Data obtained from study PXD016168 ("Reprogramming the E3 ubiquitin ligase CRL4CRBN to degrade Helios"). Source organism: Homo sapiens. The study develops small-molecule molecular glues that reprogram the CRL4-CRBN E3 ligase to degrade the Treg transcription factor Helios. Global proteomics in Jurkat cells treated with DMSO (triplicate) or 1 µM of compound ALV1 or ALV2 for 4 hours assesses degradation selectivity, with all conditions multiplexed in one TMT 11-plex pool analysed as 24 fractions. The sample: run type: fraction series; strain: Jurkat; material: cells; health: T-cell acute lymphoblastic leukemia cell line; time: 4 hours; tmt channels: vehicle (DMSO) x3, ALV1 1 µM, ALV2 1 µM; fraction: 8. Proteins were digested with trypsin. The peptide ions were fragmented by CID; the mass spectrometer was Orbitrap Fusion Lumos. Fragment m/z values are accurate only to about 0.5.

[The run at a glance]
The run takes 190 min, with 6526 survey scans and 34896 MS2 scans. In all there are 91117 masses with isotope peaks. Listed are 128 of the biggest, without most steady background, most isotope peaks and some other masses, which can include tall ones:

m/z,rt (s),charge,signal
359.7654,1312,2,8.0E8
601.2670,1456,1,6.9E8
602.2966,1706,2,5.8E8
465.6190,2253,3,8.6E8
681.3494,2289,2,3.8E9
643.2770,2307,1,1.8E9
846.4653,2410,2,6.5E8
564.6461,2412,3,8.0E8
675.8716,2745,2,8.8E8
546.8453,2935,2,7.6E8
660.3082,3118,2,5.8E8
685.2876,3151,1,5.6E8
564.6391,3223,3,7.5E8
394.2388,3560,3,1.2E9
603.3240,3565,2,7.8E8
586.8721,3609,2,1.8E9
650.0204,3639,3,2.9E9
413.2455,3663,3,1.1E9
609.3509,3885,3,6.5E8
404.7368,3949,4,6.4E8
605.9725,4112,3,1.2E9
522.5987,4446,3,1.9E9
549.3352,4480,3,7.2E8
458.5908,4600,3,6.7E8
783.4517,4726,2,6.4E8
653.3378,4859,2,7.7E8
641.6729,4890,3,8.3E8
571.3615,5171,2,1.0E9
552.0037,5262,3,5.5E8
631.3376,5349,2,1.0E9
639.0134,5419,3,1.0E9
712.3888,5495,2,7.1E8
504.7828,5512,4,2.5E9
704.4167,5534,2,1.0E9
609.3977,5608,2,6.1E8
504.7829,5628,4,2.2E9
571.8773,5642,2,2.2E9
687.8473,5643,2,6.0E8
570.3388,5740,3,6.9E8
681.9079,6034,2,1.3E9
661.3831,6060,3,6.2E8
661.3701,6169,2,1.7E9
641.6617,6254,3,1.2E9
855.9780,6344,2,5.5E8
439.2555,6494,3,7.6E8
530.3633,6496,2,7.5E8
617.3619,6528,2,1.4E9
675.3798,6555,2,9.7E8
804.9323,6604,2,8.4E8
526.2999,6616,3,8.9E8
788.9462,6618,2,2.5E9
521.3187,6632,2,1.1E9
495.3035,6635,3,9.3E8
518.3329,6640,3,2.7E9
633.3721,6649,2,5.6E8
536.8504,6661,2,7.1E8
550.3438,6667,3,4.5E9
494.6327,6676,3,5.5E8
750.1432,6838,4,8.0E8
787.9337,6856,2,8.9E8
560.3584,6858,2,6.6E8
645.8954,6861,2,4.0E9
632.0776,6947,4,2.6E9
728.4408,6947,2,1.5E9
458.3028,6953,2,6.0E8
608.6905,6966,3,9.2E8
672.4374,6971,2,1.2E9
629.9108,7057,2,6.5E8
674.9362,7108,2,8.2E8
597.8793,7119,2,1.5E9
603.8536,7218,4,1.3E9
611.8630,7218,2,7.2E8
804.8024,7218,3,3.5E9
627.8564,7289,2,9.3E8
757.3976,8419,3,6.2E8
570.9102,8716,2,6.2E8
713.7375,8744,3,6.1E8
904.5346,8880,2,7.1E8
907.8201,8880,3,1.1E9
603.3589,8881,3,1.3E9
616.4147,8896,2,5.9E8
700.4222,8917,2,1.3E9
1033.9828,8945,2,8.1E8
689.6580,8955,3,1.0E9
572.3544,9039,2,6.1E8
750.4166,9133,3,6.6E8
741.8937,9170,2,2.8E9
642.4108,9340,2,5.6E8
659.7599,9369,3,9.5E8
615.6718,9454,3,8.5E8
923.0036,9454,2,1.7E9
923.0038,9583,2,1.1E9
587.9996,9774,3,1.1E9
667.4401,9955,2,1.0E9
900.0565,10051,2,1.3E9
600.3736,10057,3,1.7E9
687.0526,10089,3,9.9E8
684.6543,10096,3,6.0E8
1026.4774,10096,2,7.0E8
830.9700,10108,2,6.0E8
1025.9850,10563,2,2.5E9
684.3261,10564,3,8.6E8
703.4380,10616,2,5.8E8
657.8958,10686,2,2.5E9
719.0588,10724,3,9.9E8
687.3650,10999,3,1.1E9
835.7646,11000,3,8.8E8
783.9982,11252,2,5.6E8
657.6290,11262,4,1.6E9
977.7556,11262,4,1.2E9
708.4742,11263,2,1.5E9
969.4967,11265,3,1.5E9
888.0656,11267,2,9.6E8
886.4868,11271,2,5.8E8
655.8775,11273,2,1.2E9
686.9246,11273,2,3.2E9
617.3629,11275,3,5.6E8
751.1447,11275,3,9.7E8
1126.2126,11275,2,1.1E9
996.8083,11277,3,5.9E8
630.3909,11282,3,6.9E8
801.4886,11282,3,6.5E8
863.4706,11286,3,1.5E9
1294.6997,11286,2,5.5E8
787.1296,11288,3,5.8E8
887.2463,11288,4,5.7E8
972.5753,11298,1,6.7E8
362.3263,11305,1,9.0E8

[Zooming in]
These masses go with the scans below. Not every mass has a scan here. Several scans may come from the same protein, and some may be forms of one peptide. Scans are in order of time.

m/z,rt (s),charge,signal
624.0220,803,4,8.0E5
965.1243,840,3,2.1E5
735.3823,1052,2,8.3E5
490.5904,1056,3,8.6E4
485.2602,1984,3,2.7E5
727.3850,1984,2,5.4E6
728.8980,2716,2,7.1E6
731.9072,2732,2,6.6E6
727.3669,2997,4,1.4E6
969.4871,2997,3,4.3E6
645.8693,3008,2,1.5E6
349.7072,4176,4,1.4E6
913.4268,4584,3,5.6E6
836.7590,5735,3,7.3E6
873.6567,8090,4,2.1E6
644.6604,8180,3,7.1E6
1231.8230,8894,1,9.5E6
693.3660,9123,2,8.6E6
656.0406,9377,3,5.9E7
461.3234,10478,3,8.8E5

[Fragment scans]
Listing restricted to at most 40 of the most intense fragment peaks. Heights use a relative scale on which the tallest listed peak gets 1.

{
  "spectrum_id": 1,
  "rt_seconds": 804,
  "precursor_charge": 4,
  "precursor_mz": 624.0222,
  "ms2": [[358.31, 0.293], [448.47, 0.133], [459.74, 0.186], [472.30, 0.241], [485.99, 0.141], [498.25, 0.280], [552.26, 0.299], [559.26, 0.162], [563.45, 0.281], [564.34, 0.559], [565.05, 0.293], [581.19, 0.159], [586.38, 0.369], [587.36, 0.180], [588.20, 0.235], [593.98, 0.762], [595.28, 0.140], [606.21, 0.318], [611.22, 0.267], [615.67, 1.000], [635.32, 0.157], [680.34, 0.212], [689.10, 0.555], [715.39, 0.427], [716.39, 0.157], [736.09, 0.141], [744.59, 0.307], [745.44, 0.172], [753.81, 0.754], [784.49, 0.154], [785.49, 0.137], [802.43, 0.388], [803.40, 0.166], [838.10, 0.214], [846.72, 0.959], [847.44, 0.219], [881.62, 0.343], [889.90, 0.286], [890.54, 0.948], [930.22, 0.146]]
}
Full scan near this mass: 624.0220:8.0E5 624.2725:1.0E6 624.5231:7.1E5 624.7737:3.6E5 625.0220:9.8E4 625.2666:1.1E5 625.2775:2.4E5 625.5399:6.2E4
Assignment: [TMT6plex]-QNNESWENHTTC[Carbamidomethyl]QHC[Carbamidomethyl]YR (confident)
Source protein: Zinc finger protein 280C (ZNF280C, Q8ND82)
Fragment ions:
- b1, 358.31
- y10+++, 459.74
- b2, 472.30
- y3, 498.25
- y8++, 563.45
- b3, 586.38
- b3 13C, 587.36
- y13+++, 593.98
- y4, 635.32
- y10++, 689.10
- b4, 715.39
- b4 13C, 716.39
- b5-H2O, 784.49
- b5, 802.43
- b5 13C, 803.40
- y12++, 846.72
- y13++, 889.90
- b13++, 930.22

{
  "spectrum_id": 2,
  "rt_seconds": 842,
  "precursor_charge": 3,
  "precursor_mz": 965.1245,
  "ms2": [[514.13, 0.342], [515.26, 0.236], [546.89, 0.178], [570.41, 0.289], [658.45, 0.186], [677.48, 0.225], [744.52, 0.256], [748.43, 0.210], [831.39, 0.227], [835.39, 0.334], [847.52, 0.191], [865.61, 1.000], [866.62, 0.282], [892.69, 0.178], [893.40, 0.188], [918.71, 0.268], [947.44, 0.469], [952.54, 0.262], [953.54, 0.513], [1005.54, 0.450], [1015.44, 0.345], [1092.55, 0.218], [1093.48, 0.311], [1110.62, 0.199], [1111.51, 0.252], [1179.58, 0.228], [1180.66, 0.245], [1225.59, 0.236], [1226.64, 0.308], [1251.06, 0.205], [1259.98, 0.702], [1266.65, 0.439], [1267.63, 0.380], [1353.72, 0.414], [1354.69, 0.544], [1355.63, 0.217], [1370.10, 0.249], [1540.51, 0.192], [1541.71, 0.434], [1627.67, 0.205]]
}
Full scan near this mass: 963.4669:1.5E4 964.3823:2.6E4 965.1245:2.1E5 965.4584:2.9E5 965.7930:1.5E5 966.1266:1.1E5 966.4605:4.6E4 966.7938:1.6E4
Assignment: [TMT6plex]-STSSSSVSSADESVSSSSSSSSSGHK[TMT6plex] (confident)
Source protein: Tetratricopeptide repeat protein 14 (TTC14, Q96N46)
Fragment ions:
- y14+++, 514.13
- y9++, 546.89
- y3, 570.41
- y5, 744.52
- b6-H2O, 748.43
- y6, 831.39
- y15++, 835.39
- b7-H2O, 847.52
- b7, 865.61
- b7 13C, 866.62
- y16++ or b17-H2O++, 892.69
- b8, 952.54
- y8, 1005.54
- y19++, 1015.44
- y9, 1092.55
- b10, 1110.62
- y10, 1179.58
- b11, 1225.59
- b25++, 1259.98
- y11, 1266.65
- y11 13C, 1267.63
- y12, 1353.72
- b12, 1354.69
- b12 13C, 1355.63
- b15, 1627.67

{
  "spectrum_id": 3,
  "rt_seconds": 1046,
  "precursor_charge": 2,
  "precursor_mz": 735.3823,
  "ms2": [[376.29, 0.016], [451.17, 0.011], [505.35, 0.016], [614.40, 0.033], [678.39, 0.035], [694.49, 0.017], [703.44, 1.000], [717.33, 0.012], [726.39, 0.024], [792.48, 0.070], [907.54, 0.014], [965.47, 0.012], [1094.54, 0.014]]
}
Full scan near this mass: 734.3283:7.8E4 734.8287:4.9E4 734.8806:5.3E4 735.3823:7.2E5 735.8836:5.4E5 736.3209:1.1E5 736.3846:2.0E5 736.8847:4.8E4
Assignment: [TMT6plex]-SM[Oxidation]VDASEEK[TMT6plex] (confident)
Source protein: Centromere protein H (CENPH, Q9H3R5)
Fragment ions:
- y1, 376.29
- y2, 505.35
- b4, 678.39
- y4-H2O, 703.44
- p-H2O++, 726.39
- y5, 792.48
- b7, 965.47
- b8, 1094.54

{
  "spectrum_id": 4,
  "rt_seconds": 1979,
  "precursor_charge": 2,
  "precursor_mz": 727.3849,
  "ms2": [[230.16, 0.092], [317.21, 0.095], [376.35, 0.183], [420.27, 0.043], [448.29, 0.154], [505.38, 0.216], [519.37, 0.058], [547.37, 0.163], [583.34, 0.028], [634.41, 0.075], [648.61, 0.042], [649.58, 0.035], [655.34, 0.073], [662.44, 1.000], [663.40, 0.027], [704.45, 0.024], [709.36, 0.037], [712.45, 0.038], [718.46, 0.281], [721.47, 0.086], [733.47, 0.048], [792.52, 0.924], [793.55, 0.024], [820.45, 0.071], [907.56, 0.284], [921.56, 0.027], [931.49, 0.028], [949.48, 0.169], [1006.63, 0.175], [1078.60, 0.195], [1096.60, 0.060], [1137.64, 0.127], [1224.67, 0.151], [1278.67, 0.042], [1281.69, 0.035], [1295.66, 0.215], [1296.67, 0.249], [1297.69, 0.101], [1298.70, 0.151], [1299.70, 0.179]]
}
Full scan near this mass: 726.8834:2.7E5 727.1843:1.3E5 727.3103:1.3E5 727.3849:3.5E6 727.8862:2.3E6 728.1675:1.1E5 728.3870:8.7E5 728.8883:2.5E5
Compared with scan 3, the neutral mass is about 15.99 Da lighter. The peaks in common include that scan's y1, y2 and y5. Shifted by that mass: scan 3's b4 to 662.44, b7 to 949.48, b8 to 1078.60.
Assignment: [TMT6plex]-SMVDASEEK[TMT6plex] (confident)
Source protein: Centromere protein H (CENPH, Q9H3R5)
Fragment ions:
- b1, 317.21
- y1, 376.35
- a2, 420.27
- b2, 448.29
- y2, 505.38
- a3, 519.37
- b3, 547.37
- y3, 634.41
- b4, 662.44
- b4 13C, 663.40
- y4-NH3, 704.45
- p-H2O++, 718.46
- y4, 721.47
- b5, 733.47
- y5, 792.52
- y5 13C, 793.55
- b6, 820.45
- y6, 907.56
- a7, 921.56
- b7-H2O, 931.49
- b7, 949.48
- y7, 1006.63
- b8, 1078.60
- y8, 1137.64

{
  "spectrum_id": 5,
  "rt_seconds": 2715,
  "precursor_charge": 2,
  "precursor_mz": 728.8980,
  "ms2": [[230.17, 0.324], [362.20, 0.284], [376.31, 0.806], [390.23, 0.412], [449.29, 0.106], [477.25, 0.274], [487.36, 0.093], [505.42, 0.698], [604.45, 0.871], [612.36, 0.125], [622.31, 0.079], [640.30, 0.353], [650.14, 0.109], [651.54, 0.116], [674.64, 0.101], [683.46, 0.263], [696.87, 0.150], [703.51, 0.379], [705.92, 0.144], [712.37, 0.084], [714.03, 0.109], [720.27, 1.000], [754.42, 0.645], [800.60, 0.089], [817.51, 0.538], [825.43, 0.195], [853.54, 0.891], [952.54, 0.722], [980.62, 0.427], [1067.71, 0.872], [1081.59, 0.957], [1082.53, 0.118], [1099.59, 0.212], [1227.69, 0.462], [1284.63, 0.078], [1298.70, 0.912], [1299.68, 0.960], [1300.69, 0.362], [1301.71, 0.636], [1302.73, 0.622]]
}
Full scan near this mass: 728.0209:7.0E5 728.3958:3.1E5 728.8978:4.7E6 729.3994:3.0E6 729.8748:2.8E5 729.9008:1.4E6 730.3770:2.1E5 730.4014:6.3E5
Assignment: [TMT6plex]-C[Carbamidomethyl]SYNVVEK[TMT6plex] (confident)
Source protein: F-box only protein 30 (FBXO30, Q8TB52)
Fragment ions:
- a1, 362.20
- y1, 376.31
- b1, 390.23
- a2, 449.29
- b2, 477.25
- y2-H2O, 487.36
- y2, 505.42
- y3, 604.45
- a3, 612.36
- b3-H2O, 622.31
- b3, 640.30
- y4, 703.51
- p-H2O++, 720.27
- b4, 754.42
- y5-NH3, 800.60
- y5, 817.51
- a5, 825.43
- b5, 853.54
- b6, 952.54
- y6, 980.62
- y7, 1067.71
- b7, 1081.59
- b7 13C, 1082.53

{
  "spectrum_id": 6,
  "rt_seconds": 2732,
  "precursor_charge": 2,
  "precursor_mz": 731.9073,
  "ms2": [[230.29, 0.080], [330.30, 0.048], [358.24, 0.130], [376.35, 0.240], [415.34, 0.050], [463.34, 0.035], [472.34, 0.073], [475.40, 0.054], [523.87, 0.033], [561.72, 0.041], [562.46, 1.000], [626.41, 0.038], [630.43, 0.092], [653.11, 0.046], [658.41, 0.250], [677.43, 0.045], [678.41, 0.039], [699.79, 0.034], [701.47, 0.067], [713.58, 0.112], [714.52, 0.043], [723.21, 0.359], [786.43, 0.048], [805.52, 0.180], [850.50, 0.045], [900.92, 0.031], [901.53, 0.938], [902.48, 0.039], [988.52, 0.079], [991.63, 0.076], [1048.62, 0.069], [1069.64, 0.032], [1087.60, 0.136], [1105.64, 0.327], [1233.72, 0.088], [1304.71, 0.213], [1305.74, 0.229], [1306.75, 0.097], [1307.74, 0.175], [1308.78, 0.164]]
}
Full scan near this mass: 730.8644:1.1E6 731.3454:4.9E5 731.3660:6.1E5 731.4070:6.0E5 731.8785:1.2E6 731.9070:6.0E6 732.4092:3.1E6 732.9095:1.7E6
Assignment: [TMT6plex]-QGGWAGDSVK[TMT6plex] (confident)
Source protein: Intraflagellar transport protein 43 homolog (IFT43, Q96FT9)
Fragment ions:
- a1, 330.30
- b1, 358.24
- y1, 376.35
- b2, 415.34
- b3, 472.34
- y2, 475.40
- y3, 562.46
- a4, 630.43
- b4, 658.41
- y4, 677.43
- a5, 701.47
- p-H2O++, 723.21
- b6, 786.43
- y6, 805.52
- b7, 901.53
- b7 13C, 902.48
- b8, 988.52
- y7, 991.63
- y8, 1048.62
- b9-H2O, 1069.64
- b9, 1087.60
- y9, 1105.64

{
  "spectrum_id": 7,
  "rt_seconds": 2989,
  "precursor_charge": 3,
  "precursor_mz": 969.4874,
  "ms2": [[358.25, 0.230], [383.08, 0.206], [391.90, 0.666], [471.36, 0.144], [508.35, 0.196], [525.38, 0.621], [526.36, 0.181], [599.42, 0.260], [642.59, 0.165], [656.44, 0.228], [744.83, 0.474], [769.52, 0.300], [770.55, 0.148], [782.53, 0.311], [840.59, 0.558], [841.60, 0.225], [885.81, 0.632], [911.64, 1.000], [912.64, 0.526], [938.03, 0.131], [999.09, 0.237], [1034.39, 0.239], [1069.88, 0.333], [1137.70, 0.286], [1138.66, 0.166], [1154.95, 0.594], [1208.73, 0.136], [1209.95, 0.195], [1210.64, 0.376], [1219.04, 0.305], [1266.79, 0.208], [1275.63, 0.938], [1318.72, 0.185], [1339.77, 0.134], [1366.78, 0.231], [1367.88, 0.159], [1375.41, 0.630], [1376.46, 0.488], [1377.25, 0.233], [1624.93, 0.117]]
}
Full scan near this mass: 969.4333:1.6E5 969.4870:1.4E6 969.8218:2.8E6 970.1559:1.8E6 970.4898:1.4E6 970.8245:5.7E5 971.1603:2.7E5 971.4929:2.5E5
Assignment: [TMT6plex]-QLQGLAAPEAGTQEEQEDQEPRPR (confident)
Source protein: Cytosolic endo-beta-N-acetylglucosaminidase (ENGASE, Q8NFI3)
Fragment ions:
- b1, 358.25
- y6++, 391.90
- b2, 471.36
- y4-NH3, 508.35
- y4, 525.38
- y4 13C, 526.36
- b3, 599.42
- y10++, 642.59
- b4, 656.44
- b5, 769.52
- b5 13C, 770.55
- y6, 782.53
- b6, 840.59
- b6 13C, 841.60
- y15++, 885.81
- b7, 911.64
- b7 13C, 912.64
- y18++, 1034.39
- y19++, 1069.88
- b9, 1137.70
- b9 13C, 1138.66
- y21++, 1154.95
- b10, 1208.73
- y22++, 1219.04
- b12 or b23++, 1366.78

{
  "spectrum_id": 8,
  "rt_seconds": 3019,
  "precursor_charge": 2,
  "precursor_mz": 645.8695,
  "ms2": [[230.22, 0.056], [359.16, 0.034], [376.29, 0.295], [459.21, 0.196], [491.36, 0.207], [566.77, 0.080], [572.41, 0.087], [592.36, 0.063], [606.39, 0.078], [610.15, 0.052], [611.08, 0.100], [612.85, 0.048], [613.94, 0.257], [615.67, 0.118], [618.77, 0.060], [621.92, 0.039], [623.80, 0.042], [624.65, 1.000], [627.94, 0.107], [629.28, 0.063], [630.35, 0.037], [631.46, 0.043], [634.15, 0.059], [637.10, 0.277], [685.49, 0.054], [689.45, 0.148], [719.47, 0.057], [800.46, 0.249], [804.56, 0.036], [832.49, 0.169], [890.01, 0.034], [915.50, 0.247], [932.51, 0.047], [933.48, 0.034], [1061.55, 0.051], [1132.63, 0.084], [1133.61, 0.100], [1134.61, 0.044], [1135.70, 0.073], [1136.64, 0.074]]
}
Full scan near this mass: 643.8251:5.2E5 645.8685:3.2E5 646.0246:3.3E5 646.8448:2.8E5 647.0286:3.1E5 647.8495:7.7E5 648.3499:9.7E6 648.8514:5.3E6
Assignment: [TMT6plex]-NDLIDDK[TMT6plex] (confident)
Source protein: Vacuolar protein sorting-associated protein 8 homolog (VPS8, Q8N3P4)
Fragment ions:
- y1, 376.29
- b2, 459.21
- y2, 491.36
- b3, 572.41
- y3, 606.39
- p-H2O++, 637.10
- b4, 685.49
- y4, 719.47
- b5, 800.46
- y5, 832.49
- b6, 915.50

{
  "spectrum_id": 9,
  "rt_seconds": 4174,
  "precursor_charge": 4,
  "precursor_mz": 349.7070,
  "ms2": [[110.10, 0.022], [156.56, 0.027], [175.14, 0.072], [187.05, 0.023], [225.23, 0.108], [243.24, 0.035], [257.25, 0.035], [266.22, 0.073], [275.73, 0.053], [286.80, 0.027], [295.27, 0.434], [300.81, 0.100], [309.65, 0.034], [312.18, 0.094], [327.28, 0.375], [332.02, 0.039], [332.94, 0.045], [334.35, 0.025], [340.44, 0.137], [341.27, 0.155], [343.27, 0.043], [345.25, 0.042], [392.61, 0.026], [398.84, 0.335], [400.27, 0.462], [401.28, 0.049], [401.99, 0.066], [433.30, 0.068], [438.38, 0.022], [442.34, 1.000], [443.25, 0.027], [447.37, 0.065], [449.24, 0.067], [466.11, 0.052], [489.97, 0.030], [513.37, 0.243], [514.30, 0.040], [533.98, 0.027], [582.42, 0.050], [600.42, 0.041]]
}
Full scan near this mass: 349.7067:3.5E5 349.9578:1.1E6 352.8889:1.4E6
Assignment: [TMT6plex]-LGLSVFTHHR (confident)
Source protein: Multiple myeloma tumor-associated protein 2 (MMTAG2, Q9BU76)
Fragment ions:
- H immonium, 110.10
- y1, 175.14
- y3++, 225.23
- y7+++, 295.27
- b4++, 300.81
- y2, 312.18
- b5-H2O++, 341.27
- b1, 343.27
- y6++, 398.84
- b2, 400.27
- b2 13C, 401.28
- y7++, 442.34
- y3, 449.24
- b3, 513.37
- b3 13C, 514.30
- b4-H2O, 582.42
- b4, 600.42

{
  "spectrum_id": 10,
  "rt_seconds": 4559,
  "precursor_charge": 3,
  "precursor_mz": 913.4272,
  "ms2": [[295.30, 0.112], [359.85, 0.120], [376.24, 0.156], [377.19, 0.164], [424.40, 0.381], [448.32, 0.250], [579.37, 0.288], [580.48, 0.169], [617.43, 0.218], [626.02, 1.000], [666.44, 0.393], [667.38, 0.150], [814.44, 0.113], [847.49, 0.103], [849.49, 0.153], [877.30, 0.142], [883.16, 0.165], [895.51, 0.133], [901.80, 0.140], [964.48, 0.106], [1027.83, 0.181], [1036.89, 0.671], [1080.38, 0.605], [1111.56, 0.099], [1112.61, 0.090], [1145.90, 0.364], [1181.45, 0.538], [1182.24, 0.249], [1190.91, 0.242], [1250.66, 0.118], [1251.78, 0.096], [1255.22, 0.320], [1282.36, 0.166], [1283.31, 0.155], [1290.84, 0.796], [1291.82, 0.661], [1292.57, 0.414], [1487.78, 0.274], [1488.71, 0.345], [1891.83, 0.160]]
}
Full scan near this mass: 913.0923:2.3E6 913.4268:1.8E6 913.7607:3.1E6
Assignment: no confident match

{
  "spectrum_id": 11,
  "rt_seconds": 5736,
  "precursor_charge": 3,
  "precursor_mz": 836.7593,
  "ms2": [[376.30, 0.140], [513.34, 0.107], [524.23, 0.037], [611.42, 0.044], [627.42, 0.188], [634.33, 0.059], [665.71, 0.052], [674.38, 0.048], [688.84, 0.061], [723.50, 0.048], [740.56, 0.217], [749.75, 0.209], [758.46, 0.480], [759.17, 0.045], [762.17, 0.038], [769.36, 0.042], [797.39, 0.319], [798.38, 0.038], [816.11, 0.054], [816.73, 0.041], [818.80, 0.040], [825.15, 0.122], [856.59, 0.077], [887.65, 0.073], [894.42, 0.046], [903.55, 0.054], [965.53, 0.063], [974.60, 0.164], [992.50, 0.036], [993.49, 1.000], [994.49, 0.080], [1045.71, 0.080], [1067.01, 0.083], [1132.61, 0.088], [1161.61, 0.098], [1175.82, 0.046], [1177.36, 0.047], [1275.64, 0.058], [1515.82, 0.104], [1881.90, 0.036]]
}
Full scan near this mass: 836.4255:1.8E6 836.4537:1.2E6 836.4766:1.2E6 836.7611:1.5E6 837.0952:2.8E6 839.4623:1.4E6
Assignment: [TMT6plex]-DEC[Carbamidomethyl]YPVPANTSASFLNHK[TMT6plex] (confident)
Source protein: Tetratricopeptide repeat protein 14 (TTC14, Q96N46)
Fragment ions:
- y1, 376.30
- y2, 513.34
- y3, 627.42
- b3, 634.33
- y10++, 674.38
- b10++, 688.84
- y4, 740.56
- y12-H2O++ or y12-NH3++, 749.75
- y12++, 758.46
- a4, 769.36
- b4, 797.39
- b4 13C, 798.38
- y14++, 856.59
- y5, 887.65
- b5, 894.42
- a6, 965.53
- y6, 974.60
- b6, 993.49
- b6 13C, 994.49
- y7, 1045.71
- b17++, 1067.01
- y8, 1132.61
- b8, 1161.61
- b9, 1275.64
- y12, 1515.82
- b15, 1881.90

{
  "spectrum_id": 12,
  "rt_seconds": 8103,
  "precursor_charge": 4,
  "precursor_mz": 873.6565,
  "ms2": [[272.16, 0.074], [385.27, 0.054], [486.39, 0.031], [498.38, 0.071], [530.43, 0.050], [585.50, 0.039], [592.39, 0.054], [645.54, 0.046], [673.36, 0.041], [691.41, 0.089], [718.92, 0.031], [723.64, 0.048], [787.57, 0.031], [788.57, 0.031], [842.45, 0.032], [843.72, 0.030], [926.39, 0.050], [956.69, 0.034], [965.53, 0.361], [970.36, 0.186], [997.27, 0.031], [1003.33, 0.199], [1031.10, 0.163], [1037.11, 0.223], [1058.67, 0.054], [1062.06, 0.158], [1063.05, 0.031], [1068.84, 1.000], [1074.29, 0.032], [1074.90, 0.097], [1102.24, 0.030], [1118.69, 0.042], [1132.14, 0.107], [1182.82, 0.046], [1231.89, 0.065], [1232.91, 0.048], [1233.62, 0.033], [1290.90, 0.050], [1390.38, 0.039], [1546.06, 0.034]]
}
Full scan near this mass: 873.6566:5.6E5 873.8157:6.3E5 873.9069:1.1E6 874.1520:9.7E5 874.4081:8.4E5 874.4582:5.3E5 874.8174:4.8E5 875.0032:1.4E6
Assignment: [TMT6plex]-AC[Carbamidomethyl]VSQLNGMVFC[Carbamidomethyl]PHC[Carbamidomethyl]GEDASEAQEVTIPR (possible)
Source protein: Histone-lysine N-methyltransferase EHMT2 (EHMT2, Q96KQ7), if the peptide is right
Fragment ions:
- y2, 272.16
- y3, 385.27
- y4, 486.39
- y5, 585.50
- y7, 842.45
- y19++, 1102.24

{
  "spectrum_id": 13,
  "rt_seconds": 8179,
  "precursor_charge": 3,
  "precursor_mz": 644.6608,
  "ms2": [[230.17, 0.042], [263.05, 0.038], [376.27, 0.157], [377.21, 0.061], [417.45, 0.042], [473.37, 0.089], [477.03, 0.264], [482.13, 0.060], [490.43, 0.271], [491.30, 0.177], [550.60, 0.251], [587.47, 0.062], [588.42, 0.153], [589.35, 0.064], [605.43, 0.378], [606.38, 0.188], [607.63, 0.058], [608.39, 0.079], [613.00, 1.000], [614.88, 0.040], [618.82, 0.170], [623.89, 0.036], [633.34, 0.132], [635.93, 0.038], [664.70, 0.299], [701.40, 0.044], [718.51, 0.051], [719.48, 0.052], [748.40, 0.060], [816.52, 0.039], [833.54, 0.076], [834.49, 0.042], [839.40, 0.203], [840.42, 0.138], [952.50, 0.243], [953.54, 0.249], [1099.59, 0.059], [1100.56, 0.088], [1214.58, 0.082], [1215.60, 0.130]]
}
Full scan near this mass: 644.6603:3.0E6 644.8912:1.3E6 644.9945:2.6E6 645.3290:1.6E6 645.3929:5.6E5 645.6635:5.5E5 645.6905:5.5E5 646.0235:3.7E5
Assignment: [TMT6plex]-EDDSYLFDLDNK[TMT6plex] (confident)
Source protein: Histone-lysine N-methyltransferase EHMT2 (EHMT2, Q96KQ7)
Fragment ions:
- y1, 376.27
- y5++, 417.45
- y2-NH3, 473.37
- b6++, 477.03
- y2, 490.43
- b7++, 550.60
- y3-H2O, 587.47
- y3-NH3, 588.42
- b3, 589.35
- y3, 605.43
- y3 13C, 606.38
- b9++, 664.70
- y4-NH3, 701.40
- y4, 718.51
- y5-NH3, 816.52
- y5, 833.54
- y5 13C, 834.49
- b5, 839.40
- b5 13C, 840.42
- b6, 952.50
- b7, 1099.59
- b8, 1214.58

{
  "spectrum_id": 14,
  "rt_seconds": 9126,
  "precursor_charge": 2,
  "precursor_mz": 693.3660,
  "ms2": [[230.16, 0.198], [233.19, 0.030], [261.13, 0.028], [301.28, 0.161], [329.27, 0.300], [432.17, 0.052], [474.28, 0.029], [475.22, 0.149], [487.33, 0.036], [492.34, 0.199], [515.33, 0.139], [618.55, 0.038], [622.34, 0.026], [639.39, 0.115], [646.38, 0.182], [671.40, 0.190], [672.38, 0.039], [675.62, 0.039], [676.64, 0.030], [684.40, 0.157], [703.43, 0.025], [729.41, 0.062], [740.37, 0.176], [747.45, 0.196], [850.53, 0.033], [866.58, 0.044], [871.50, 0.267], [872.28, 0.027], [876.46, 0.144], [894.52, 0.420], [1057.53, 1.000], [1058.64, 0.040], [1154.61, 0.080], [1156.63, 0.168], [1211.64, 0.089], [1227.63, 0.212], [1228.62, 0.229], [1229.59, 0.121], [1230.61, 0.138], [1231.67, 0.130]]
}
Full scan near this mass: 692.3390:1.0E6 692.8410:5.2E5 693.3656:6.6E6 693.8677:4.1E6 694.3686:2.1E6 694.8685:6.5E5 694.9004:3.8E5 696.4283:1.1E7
Assignment: [TMT6plex]-VWMTFPYGR (confident)
Source protein: Vacuolar protein sorting-associated protein 8 homolog (VPS8, Q8N3P4)
Fragment ions:
- a1, 301.28
- b1, 329.27
- y4-H2O, 474.28
- y4-NH3, 475.22
- a2, 487.33
- y4, 492.34
- b2, 515.33
- a3, 618.55
- y5-NH3, 622.34
- y5, 639.39
- b3, 646.38
- p-H2O++, 684.40
- b4-H2O, 729.41
- y6, 740.37
- b4, 747.45
- a5, 866.58
- y7, 871.50
- b5-H2O, 876.46
- b5, 894.52
- y8, 1057.53
- y8 13C, 1058.64
- b7, 1154.61
- b8, 1211.64

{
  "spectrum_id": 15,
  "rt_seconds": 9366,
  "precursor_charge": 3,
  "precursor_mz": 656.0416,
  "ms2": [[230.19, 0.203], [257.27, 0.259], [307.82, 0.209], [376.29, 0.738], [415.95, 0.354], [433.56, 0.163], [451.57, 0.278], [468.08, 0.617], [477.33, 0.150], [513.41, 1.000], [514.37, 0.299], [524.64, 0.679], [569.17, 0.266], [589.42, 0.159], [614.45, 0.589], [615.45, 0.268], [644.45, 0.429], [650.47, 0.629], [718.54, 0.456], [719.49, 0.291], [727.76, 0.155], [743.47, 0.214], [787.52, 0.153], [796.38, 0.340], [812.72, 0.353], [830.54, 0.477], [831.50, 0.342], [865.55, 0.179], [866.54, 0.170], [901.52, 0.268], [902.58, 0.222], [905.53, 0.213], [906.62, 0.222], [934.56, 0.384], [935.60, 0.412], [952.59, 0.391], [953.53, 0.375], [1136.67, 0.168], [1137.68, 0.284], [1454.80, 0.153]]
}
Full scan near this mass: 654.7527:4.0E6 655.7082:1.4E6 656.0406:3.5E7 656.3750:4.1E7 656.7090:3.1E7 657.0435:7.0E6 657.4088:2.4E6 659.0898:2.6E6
Assignment: [TMT6plex]-IFVEFSIASETHK[TMT6plex] (confident)
Source protein: Poly(U)-binding-splicing factor PUF60 (PUF60, Q9UHX1)
Fragment ions:
- y2++, 257.27
- y3++, 307.82
- y1, 376.29
- y5++, 415.95
- b5++, 433.56
- y6++, 451.57
- b6-H2O++, 468.08
- y2, 513.41
- y2 13C, 514.37
- b7-H2O++, 524.64
- b8++, 569.17
- b3, 589.42
- y3, 614.45
- y3 13C, 615.45
- p-H2O+++, 650.47
- b4 or b11-H2O++, 718.54
- b11++, 727.76
- y4, 743.47
- b12++, 796.38
- y12++, 812.72
- y5, 830.54
- b5, 865.55
- y6, 901.52
- b6-H2O, 934.56
- b6, 952.59
- b8, 1136.67

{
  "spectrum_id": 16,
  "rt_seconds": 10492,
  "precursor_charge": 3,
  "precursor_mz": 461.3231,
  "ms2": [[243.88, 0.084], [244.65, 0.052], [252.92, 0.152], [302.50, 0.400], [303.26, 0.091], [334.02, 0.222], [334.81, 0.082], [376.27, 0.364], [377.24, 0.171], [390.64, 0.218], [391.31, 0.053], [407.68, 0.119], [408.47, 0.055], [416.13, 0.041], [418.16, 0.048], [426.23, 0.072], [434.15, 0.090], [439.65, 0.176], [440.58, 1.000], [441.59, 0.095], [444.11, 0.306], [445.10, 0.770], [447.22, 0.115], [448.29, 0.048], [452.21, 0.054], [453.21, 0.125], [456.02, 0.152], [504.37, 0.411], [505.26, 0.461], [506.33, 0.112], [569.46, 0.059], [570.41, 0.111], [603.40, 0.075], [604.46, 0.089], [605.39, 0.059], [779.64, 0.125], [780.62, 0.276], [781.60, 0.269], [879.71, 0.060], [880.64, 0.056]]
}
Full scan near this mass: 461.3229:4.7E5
Assignment: [TMT6plex]-ILLPIVQK[TMT6plex] (confident)
Source protein: DNA annealing helicase and endonuclease ZRANB3 (ZRANB3, Q5FWF4)
Fragment ions:
- y2++, 252.92
- y3++, 302.50
- b4++, 334.02
- y1, 376.27
- b5++, 390.64
- y5++, 407.68
- b6++, 439.65
- y2, 504.37
- b3, 569.46
- y3, 603.40
- b5, 779.64

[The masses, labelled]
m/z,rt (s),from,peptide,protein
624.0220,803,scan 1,[TMT6plex]-QNNESWENHTTC[Carbamidomethyl]QHC[Carbamidomethyl]YR,ZNF280C
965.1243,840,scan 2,[TMT6plex]-STSSSSVSSADESVSSSSSSSSSGHK[TMT6plex],TTC14
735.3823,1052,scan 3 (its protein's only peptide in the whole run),[TMT6plex]-SM[Oxidation]VDASEEK[TMT6plex],CENPH (rests on one peptide)
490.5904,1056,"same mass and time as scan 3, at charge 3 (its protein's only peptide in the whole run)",[TMT6plex]-SM[Oxidation]VDASEEK[TMT6plex],CENPH (rests on one peptide)
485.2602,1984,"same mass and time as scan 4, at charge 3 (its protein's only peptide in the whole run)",[TMT6plex]-SMVDASEEK[TMT6plex],CENPH (rests on one peptide)
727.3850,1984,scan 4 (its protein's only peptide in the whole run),[TMT6plex]-SMVDASEEK[TMT6plex],CENPH (rests on one peptide)
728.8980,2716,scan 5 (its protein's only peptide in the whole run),[TMT6plex]-C[Carbamidomethyl]SYNVVEK[TMT6plex],FBXO30 (rests on one peptide)
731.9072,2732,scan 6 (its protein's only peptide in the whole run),[TMT6plex]-QGGWAGDSVK[TMT6plex],IFT43 (rests on one peptide)
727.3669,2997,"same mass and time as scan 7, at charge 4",[TMT6plex]-QLQGLAAPEAGTQEEQEDQEPRPR,ENGASE
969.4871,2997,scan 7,[TMT6plex]-QLQGLAAPEAGTQEEQEDQEPRPR,ENGASE
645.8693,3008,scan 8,[TMT6plex]-NDLIDDK[TMT6plex],VPS8
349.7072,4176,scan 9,[TMT6plex]-LGLSVFTHHR,MMTAG2
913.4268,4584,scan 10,unassigned,-
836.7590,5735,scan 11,[TMT6plex]-DEC[Carbamidomethyl]YPVPANTSASFLNHK[TMT6plex],TTC14
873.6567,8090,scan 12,[TMT6plex]-AC[Carbamidomethyl]VSQLNGMVFC[Carbamidomethyl]PHC[Carbamidomethyl]GEDASEAQEVTIPR (uncertain),"EHMT2, if the peptide is right"
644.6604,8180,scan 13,[TMT6plex]-EDDSYLFDLDNK[TMT6plex],EHMT2
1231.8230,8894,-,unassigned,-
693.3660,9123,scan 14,[TMT6plex]-VWMTFPYGR,VPS8
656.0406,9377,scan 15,[TMT6plex]-IFVEFSIASETHK[TMT6plex],PUF60
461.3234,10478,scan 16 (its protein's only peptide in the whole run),[TMT6plex]-ILLPIVQK[TMT6plex],ZRANB3 (rests on one peptide)

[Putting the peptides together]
- Scans 2 and 11: 2 peptides of Tetratricopeptide repeat protein 14 (TTC14, Q96N46). These scans cover residues 475-500 and 534-551 of its 770 residues.
- Scans 8 and 14: 2 peptides of Vacuolar protein sorting-associated protein 8 homolog (VPS8, Q8N3P4). These scans cover residues 49-55 and 337-345 of its 1428 residues.